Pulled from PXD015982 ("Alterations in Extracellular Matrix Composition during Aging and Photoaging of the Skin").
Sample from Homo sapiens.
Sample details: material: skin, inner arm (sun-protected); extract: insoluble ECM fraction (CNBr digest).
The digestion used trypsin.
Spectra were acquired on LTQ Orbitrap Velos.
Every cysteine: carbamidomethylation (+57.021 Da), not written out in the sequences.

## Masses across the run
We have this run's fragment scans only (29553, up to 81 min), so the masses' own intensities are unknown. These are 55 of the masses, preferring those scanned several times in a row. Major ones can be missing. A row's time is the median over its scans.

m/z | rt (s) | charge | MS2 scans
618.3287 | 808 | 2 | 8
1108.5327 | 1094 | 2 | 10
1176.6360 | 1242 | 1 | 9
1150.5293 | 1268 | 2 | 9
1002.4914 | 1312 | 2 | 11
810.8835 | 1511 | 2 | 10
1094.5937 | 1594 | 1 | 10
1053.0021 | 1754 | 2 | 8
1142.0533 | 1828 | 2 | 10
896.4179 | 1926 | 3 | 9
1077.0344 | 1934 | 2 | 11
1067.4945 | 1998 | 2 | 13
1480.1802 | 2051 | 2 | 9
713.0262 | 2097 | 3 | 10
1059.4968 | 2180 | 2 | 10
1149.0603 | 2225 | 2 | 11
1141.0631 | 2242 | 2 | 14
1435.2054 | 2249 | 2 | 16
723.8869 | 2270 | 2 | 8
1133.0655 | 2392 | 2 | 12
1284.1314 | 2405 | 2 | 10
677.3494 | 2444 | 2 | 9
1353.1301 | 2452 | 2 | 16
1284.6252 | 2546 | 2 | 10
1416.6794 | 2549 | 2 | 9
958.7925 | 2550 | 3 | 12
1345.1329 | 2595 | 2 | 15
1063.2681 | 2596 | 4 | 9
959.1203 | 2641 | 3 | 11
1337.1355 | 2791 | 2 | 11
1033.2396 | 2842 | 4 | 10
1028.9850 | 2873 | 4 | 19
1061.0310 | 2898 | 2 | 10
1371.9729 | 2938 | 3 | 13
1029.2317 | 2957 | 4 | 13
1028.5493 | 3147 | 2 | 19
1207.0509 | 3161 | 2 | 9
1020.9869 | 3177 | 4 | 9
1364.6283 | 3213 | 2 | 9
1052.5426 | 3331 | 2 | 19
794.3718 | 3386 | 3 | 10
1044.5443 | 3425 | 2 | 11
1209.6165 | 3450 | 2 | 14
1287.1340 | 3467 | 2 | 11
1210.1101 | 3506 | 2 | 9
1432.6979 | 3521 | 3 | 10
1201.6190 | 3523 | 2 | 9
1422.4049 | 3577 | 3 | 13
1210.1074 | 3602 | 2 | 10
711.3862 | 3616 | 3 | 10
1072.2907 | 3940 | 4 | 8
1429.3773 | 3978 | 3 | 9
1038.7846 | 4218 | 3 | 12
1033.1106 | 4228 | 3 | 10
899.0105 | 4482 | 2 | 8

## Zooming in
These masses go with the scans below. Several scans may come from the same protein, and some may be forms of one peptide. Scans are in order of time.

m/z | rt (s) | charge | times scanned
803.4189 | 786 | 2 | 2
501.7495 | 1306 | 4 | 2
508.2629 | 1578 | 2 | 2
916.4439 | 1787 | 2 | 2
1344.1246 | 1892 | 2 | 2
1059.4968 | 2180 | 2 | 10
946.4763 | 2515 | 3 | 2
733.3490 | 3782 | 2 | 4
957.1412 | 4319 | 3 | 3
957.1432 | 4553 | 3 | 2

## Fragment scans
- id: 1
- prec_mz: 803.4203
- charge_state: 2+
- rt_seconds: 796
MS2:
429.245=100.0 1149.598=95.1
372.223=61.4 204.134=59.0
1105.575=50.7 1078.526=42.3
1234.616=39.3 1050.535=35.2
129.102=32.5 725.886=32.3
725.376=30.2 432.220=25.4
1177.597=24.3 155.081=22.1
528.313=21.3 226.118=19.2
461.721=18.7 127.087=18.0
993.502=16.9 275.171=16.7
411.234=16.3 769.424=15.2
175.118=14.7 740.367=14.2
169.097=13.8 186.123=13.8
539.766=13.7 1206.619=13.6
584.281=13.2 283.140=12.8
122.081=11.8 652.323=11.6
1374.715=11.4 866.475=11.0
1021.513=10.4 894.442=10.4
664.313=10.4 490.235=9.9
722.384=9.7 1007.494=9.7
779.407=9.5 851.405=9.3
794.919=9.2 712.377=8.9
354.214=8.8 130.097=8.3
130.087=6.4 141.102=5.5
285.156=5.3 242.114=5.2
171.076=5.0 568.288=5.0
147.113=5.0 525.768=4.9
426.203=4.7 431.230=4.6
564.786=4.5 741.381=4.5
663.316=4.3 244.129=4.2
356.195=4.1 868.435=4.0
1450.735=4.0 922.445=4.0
Proposed peptides: {"AGERGVP(+15.99)GPP(+15.99)GAVGPAGK": 0.45}
Source protein: Collagen alpha-1(I) chain (COL1A1, P02452), if the peptide is right
Marked peaks: 429.245 = y(5), 1149.598 = a(13), 372.223 = y(4), 204.134 = y(2), 1078.526 = b(12), 1234.616 = b(14), 1050.535 = a(12), 129.102 = y(1)-H2O, 1177.597 = b(13), 528.313 = y(6), 226.118 = int(GPA), 275.171 = y(3), 769.424 = y(9), 740.367 = b(8), 186.123 = y(2)-H2O, 539.766 = b(12)^2, 1206.619 = a(14), 283.140 = int(GPAG), 866.475 = y(10), 1007.494 = b(11), 712.377 = a(8), 354.214 = y(4)-H2O, 130.087 = y(1)-NH3, 285.156 = int(GAVG), 242.114 = int(P(+15.99)GA), 147.113 = y(1)

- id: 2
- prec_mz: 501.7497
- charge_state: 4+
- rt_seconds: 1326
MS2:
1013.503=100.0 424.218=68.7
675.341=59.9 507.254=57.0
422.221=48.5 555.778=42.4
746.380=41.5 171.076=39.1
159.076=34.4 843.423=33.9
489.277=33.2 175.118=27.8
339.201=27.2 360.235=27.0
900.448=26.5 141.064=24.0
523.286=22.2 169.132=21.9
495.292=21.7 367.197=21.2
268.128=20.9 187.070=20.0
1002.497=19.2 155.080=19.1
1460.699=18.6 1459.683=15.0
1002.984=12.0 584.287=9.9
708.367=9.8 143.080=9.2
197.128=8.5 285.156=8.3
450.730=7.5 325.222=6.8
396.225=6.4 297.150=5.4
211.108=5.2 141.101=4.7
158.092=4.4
Proposed peptides: {"GEP(+15.99)GPVGVQGPP(+15.99)GPAGEEGKR": 0.70, "GEPGP(+15.99)VGVQGPP(+15.99)GPAGEEGKR": 0.05}
The fragments leave the site open.
Source protein: Collagen alpha-1(I) chain (COL1A1, P02452), if the peptide is right
Marked peaks, taking the likeliest candidate: 1013.503 = y(10), 424.218 = int(P(+15.99)GPVG), 675.341 = y(6), 507.254 = y(10)^2, 422.221 = y(8)^2, 555.778 = y(11)^2, 746.380 = y(7), 171.076 = int(P(+15.99)G), 159.076 = a(2), 843.423 = y(8), 489.277 = y(4), 175.118 = y(1), 360.235 = y(3), 900.448 = y(9), 523.286 = int(P(+15.99)GPVGV), 169.132 = int(PV-CO), 367.197 = int(P(+15.99)GPV), 268.128 = int(P(+15.99)GP), 187.070 = b(2), 1002.497 = precursor^2, 155.080 = int(GP), 584.287 = y(12)^2, 143.080 = int(P(+15.99)G-CO), 197.128 = int(PV), 285.156 = int(GVQ), 450.730 = y(9)^2, 211.108 = int(PP(+15.99)), 158.092 = y(1)-NH3

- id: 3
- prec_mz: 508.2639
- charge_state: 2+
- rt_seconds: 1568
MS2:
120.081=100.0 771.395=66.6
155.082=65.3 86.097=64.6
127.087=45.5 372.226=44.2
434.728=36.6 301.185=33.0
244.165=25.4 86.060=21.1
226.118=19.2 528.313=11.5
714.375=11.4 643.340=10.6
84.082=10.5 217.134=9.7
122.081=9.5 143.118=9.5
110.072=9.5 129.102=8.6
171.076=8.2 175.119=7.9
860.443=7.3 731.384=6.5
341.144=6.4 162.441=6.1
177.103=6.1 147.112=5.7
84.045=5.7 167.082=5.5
Proposed peptides: {"FPGADGVAGPK": 0.99}
Source protein: Collagen alpha-1(I) chain (COL1A1, P02452)
Marked peaks: 120.081 = immonium F, 771.395 = y(9), 155.082 = int(PG), 127.087 = int(PG-CO), 372.226 = y(4), 434.728 = y(10)^2, 301.185 = y(3), 244.165 = y(2), 226.118 = int(PGA), 528.313 = y(6), 714.375 = y(8), 643.340 = y(7), 84.082 = immonium K-NH3, 217.134 = a(2), 129.102 = y(1)-H2O, 341.144 = int(PGAD), 147.112 = y(1)

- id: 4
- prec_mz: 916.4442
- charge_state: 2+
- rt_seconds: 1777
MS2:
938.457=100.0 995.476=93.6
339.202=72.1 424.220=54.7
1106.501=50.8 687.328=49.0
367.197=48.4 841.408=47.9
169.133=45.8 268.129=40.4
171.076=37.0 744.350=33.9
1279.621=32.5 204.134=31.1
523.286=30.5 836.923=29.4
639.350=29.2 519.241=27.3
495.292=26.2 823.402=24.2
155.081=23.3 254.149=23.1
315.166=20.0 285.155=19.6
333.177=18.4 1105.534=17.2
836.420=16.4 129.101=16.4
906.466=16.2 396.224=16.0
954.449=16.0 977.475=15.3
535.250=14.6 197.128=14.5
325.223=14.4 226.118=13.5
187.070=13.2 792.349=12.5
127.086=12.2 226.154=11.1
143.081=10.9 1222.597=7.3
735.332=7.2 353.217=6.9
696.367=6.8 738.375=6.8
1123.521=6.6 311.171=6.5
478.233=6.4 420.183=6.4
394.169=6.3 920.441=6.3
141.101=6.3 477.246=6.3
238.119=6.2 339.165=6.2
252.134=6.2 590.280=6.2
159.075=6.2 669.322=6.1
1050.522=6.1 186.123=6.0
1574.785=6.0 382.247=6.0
Proposed peptides: {"GEP(+15.99)GPVGVQGPPGPAGEEGK": 0.75}
Source protein: Collagen alpha-1(I) chain (COL1A1, P02452), if the peptide is right
Marked peaks: 938.457 = y(10), 995.476 = y(11), 424.220 = int(P(+15.99)GPVG), 1106.501 = y(12)-NH3, 687.328 = y(7), 367.197 = int(P(+15.99)GPV), 841.408 = y(9), 169.133 = int(PV-CO), 268.129 = int(P(+15.99)GP), 171.076 = int(P(+15.99)G), 744.350 = y(8), 1279.621 = y(14), 204.134 = y(2), 523.286 = int(P(+15.99)GPVGV), 519.241 = y(5), 823.402 = y(18)^2, 155.081 = int(GP), 254.149 = int(GPV), 315.166 = y(3)-H2O, 285.155 = int(GVQ), 333.177 = y(3), 1105.534 = y(12)-H2O, 129.101 = y(1)-H2O, 977.475 = y(11)-H2O, 535.250 = b(6)-H2O, 197.128 = int(PV), 226.118 = int(GPA), 187.070 = b(2), 127.086 = int(GP-CO), 143.081 = int(P(+15.99)G-CO), 1222.597 = y(13), 353.217 = int(PVGV), 738.375 = y(16)^2, 1123.521 = y(12), 311.171 = int(GPVG), 920.441 = y(10)-H2O, 477.246 = int(PPGPAG), 252.134 = int(GPP), 590.280 = y(6), 159.075 = a(2), 669.322 = y(7)-H2O, 186.123 = y(2)-H2O

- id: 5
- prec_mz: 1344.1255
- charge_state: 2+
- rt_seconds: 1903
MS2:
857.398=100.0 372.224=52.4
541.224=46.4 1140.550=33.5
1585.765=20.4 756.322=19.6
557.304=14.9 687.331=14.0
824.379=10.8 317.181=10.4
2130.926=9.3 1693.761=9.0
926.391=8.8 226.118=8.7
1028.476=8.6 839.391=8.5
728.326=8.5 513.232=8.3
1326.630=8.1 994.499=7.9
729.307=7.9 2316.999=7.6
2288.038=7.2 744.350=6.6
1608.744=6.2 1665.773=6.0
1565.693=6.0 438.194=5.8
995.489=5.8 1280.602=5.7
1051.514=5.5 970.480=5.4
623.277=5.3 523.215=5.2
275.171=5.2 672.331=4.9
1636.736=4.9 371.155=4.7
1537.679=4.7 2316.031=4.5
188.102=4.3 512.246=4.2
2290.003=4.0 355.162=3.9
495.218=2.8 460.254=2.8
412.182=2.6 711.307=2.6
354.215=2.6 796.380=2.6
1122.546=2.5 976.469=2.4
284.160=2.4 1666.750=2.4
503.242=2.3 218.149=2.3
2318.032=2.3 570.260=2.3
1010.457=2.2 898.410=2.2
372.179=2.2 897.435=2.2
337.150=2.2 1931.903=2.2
Proposed peptides: {"GAP(+15.99)GDRGEP(+15.99)GPP(+15.99)GPAGFAGPPGADGQPGAK": 0.35}
Source protein: Collagen alpha-1(I) chain (COL1A1, P02452), if the peptide is right
Marked peaks: 372.224 = y(4), 756.322 = b(8), 557.304 = y(6), 824.379 = y(19)-NH3^2, 2130.926 = b(24), 1693.761 = b(19), 926.391 = b(10), 226.118 = int(GPA), 728.326 = a(8), 1326.630 = y(15), 994.499 = y(11), 2288.038 = a(26), 1608.744 = a(18), 1565.693 = b(17), 438.194 = int(P(+15.99)GPP(+15.99)G), 1051.514 = y(12), 275.171 = y(3), 672.331 = y(7), 1636.736 = b(18), 2316.031 = b(26), 495.218 = int(PPGADG), 354.215 = y(4)-H2O, 1122.546 = y(13), 976.469 = y(11)-H2O, 218.149 = y(2), 570.260 = b(6), 897.435 = y(10), 1931.903 = y(22)

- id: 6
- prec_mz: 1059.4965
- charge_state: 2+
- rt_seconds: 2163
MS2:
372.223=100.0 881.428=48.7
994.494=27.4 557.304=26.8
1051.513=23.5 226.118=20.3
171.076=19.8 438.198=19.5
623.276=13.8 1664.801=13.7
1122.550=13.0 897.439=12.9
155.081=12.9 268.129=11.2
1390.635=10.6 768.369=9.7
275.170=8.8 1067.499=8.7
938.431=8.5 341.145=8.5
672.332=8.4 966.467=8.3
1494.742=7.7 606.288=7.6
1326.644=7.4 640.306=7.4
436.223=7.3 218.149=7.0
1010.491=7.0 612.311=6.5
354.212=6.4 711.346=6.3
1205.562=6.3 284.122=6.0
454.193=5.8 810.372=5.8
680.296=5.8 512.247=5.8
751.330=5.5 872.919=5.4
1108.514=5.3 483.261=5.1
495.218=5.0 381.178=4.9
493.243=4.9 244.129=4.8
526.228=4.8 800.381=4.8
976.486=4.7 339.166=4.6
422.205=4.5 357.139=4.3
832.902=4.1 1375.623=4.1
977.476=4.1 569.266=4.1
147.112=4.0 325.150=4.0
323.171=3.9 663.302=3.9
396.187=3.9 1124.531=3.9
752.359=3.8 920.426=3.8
Proposed peptides: {"GEP(+15.99)GPP(+15.99)GPAGFAGPPGADGQPGAK": 0.65}
Source protein: Collagen alpha-1(I) chain (COL1A1, P02452), if the peptide is right
Marked peaks: 372.223 = y(4), 881.428 = y(20)^2, 994.494 = y(11), 557.304 = y(6), 1051.513 = y(12), 226.118 = int(QP), 171.076 = int(P(+15.99)G), 438.198 = int(P(+15.99)GPP(+15.99)G), 1664.801 = y(19), 1122.550 = y(13), 897.439 = y(10), 155.081 = int(GP), 268.129 = int(P(+15.99)GP), 275.170 = y(3), 341.145 = int(PGAD), 672.332 = y(7), 966.467 = y(22)^2, 1494.742 = y(17), 1326.644 = y(15), 218.149 = y(2), 354.212 = y(4)-H2O, 454.193 = b(5), 872.919 = y(20)-NH3^2, 495.218 = int(PPGADG), 381.178 = int(P(+15.99)GPP(+15.99)), 493.243 = int(PP(+15.99)GPAG), 800.381 = y(9), 976.486 = y(11)-H2O, 339.166 = int(P(+15.99)GPA), 357.139 = b(4), 832.902 = y(19)^2, 1375.623 = b(16), 147.112 = y(1), 325.150 = int(GPP(+15.99)G), 323.171 = int(AGPP), 396.187 = int(P(+15.99)GPAG)

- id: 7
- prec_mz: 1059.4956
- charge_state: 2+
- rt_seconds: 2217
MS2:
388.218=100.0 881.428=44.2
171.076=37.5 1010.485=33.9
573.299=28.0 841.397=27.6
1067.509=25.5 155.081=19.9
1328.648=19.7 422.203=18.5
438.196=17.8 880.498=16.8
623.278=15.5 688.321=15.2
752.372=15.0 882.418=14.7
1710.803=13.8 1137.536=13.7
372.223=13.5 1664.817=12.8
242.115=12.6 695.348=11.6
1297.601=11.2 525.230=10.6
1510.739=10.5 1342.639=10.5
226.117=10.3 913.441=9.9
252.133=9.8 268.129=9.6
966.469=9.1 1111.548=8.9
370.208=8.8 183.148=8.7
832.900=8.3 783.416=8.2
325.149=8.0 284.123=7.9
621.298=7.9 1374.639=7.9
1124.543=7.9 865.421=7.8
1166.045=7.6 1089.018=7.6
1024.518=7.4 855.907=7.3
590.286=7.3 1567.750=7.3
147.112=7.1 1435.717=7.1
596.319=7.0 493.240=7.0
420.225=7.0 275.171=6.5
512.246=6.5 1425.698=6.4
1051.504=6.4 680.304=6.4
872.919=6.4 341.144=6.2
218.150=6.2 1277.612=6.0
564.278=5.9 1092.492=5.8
Proposed peptides: {"GEP(+15.99)GPPGPAGFAGPPGADGQP(+15.99)GAK": 0.40, "GEPGPP(+15.99)GPAGFAGPPGADGQP(+15.99)GAK": 0.20, "GEPGP(+15.99)PGPAGFAGPPGADGQP(+15.99)GAK": 0.15}
The fragments leave the site open.
Source protein: Collagen alpha-1(I) chain (COL1A1, P02452), if the peptide is right
Marked peaks, taking the likeliest candidate: 388.218 = y(4), 881.428 = y(20)^2, 171.076 = int(P(+15.99)G), 1010.485 = y(11), 573.299 = y(6), 1067.509 = y(12), 155.081 = int(GP), 422.203 = int(P(+15.99)GPPG), 438.196 = int(PPGAD), 688.321 = y(7), 1664.817 = y(19), 242.115 = int(QP(+15.99)), 1510.739 = y(17), 1342.639 = y(15), 226.117 = int(GPA), 913.441 = y(10), 252.133 = int(GPP), 268.129 = int(P(+15.99)GP), 966.469 = y(22)^2, 370.208 = y(4)-H2O, 832.900 = y(19)^2, 1567.750 = y(18), 147.112 = y(1), 420.225 = int(PPGPA), 275.171 = y(3), 1051.504 = b(12), 872.919 = y(20)-NH3^2, 341.144 = int(PGAD), 218.150 = y(2)

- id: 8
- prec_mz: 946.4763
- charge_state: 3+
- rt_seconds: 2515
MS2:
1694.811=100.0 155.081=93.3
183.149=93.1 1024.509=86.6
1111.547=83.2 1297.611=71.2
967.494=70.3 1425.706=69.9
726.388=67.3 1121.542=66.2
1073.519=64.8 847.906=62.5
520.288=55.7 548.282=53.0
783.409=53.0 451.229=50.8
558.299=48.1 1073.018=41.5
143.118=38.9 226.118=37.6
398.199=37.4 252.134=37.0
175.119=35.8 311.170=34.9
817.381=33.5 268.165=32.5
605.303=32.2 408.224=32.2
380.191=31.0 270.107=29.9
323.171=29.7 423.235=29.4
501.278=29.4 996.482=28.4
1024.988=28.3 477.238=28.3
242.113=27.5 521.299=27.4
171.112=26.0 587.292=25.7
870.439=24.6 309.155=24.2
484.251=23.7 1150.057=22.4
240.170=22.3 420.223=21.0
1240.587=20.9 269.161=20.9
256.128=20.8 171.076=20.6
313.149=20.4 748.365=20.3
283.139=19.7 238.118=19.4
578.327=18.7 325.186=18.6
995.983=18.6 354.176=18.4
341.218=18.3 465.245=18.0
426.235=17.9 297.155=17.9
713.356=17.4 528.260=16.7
Proposed peptides: {"GLTGPIGPPGPAGAPGDKGESGPSGPAGPTGAR": 0.99}
Source protein: Collagen alpha-1(I) chain (COL1A1, P02452)
Marked peaks: 1694.811 = y(19), 155.081 = int(GP), 1024.509 = y(12), 1111.547 = y(13), 1297.611 = y(15), 967.494 = y(11), 1425.706 = y(16), 726.388 = y(8), 1121.542 = y(26)^2, 1073.519 = y(25)^2 isotope, 847.906 = y(19)^2, 783.409 = y(9), 451.229 = int(PGPAGA), 558.299 = y(6), 1073.018 = y(25)^2, 143.118 = a(2), 226.118 = int(GPA), 252.134 = int(GPP), 175.119 = y(1), 311.170 = b(4)-H2O, 268.165 = int(GPI), 408.224 = b(5)-H2O, 380.191 = int(PGPAG), 270.107 = int(PGD), 323.171 = int(PGPA), 501.278 = y(5), 996.482 = y(23)^2 isotope, 242.113 = int(SGP), 171.112 = b(2), 870.439 = y(10), 309.155 = int(GPPG), 484.251 = y(11)^2, 1150.057 = y(27)^2, 420.223 = int(PPGPA), 1240.587 = y(14), 256.128 = int(TGP), 313.149 = int(SGPA), 283.139 = int(GPAG), 238.118 = int(TGP-H2O), 578.327 = b(7)-H2O, 325.186 = int(GPIG), 995.983 = y(23)^2, 426.235 = b(5), 297.155 = int(PAGA), 713.356 = y(16)^2

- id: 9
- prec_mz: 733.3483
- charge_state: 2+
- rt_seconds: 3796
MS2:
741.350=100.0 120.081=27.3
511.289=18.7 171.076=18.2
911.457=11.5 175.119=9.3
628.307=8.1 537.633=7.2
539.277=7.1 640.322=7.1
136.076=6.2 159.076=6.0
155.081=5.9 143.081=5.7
Proposed peptides: no confident match

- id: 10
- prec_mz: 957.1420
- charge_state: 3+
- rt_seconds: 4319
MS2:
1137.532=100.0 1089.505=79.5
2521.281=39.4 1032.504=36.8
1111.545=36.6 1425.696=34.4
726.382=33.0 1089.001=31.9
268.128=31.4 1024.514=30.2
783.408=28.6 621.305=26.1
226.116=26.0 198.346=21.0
Proposed peptides: {"GLTGPIGPP(+15.99)GPAGAP(+15.99)GDKGESGPSGPAGPTGAR": 0.35}
Source protein: Collagen alpha-1(I) chain (COL1A1, P02452), if the peptide is right
Marked peaks: 1137.532 = y(26)^2, 1089.505 = y(25)^2 isotope, 1111.545 = y(13), 1425.696 = y(16), 726.382 = y(8), 1089.001 = y(25)^2, 268.128 = int(GPP(+15.99)), 1024.514 = y(12), 783.408 = y(9), 226.116 = int(GPA)

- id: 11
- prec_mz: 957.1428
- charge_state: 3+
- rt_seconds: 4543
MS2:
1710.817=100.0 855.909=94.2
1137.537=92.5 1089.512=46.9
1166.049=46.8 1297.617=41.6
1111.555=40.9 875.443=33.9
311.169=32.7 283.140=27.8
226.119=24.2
Proposed peptides: {"GLTGPIGPP(+15.99)GPAGAP(+15.99)GDKGESGPSGPAGPTGAR": 0.35}
Source protein: Collagen alpha-1(I) chain (COL1A1, P02452), if the peptide is right
Marked peaks: 1710.817 = y(19), 855.909 = y(19)^2, 1137.537 = y(26)^2, 1166.049 = y(27)^2, 1297.617 = y(15), 1111.555 = y(13), 311.169 = b(4)-H2O, 283.140 = int(GPAG), 226.119 = int(GPA)

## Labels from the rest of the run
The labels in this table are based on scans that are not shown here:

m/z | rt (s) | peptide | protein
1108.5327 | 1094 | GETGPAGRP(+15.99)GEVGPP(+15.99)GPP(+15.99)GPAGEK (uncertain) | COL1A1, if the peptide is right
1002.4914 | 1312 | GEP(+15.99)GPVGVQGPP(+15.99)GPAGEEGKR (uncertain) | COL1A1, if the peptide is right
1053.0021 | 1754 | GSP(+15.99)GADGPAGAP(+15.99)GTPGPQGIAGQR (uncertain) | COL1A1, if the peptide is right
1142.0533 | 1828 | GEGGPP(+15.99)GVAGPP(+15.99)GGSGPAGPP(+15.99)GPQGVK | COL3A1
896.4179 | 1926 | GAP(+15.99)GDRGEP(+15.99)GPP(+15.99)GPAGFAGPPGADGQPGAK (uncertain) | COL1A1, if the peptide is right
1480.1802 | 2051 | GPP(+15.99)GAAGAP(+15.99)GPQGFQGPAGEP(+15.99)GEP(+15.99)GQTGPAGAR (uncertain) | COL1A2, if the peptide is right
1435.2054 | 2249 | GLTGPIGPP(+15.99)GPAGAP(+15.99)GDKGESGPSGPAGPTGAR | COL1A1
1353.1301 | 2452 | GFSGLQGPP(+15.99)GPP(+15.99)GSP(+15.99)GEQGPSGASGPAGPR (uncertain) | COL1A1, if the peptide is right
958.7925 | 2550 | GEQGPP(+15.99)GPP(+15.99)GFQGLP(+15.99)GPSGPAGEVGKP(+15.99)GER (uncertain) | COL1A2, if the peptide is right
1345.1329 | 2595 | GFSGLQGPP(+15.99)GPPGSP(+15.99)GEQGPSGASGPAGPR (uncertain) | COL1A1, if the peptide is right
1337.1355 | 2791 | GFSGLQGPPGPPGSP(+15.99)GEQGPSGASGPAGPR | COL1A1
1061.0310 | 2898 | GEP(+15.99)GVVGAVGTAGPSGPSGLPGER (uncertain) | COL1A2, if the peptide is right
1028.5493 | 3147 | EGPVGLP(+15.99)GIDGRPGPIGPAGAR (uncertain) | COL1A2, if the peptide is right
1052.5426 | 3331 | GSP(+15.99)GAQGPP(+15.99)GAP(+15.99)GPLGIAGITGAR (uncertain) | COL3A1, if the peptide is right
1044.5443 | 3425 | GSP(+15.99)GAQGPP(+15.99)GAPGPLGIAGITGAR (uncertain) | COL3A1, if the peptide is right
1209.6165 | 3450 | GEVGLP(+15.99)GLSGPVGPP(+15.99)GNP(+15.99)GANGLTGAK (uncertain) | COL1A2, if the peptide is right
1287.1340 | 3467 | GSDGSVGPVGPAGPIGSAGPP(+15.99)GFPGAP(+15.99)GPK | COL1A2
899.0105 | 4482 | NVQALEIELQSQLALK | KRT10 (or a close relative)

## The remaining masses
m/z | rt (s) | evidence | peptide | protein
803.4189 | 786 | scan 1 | AGERGVP(+15.99)GPP(+15.99)GAVGPAGK (only a guess) | COL1A1, if the peptide is right
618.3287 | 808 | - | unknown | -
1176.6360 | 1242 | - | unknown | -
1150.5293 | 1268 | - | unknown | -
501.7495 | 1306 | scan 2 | GEP(+15.99)GPVGVQGPP(+15.99)GPAGEEGKR (uncertain) | COL1A1, if the peptide is right
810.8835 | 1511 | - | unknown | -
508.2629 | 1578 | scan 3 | FPGADGVAGPK | COL1A1
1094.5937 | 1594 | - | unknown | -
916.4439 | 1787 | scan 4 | GEP(+15.99)GPVGVQGPPGPAGEEGK (uncertain) | COL1A1, if the peptide is right
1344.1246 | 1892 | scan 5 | GAP(+15.99)GDRGEP(+15.99)GPP(+15.99)GPAGFAGPPGADGQPGAK (only a guess) | COL1A1, if the peptide is right
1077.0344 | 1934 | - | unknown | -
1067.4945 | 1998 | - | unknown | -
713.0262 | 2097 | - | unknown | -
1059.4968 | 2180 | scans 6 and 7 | GEP(+15.99)GPP(+15.99)GPAGFAGPPGADGQPGAK (uncertain) | COL1A1, if the peptide is right
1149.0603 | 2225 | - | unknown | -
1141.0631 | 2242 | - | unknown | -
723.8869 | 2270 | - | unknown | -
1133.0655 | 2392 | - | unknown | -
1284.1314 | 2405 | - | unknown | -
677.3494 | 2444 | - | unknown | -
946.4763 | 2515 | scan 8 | GLTGPIGPPGPAGAPGDKGESGPSGPAGPTGAR | COL1A1
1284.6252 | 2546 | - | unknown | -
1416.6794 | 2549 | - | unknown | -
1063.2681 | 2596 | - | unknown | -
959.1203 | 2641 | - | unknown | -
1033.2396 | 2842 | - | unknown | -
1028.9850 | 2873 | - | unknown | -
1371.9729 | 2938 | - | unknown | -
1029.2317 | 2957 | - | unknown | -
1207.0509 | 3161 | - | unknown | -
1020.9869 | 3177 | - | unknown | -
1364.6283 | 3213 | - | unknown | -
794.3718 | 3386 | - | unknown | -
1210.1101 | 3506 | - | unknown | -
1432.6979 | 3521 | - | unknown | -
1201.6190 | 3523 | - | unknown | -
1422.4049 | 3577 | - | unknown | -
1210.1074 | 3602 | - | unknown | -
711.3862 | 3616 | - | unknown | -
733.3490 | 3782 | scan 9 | unknown | -
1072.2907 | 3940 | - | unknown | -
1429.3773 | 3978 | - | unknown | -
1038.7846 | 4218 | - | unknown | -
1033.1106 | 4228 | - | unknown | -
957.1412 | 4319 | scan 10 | GLTGPIGPP(+15.99)GPAGAP(+15.99)GDKGESGPSGPAGPTGAR (only a guess) | COL1A1, if the peptide is right
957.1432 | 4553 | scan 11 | GLTGPIGPP(+15.99)GPAGAP(+15.99)GDKGESGPSGPAGPTGAR (only a guess) | COL1A1, if the peptide is right

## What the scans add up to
- Scans 3 and 8: 2 peptides of Collagen alpha-1(I) chain (COL1A1, P02452). These scans cover residues 495-505 and 764-796 of its 1464 residues. Scans 1, 2, 4, 5, 6, 7, 10 and 11 may belong here too.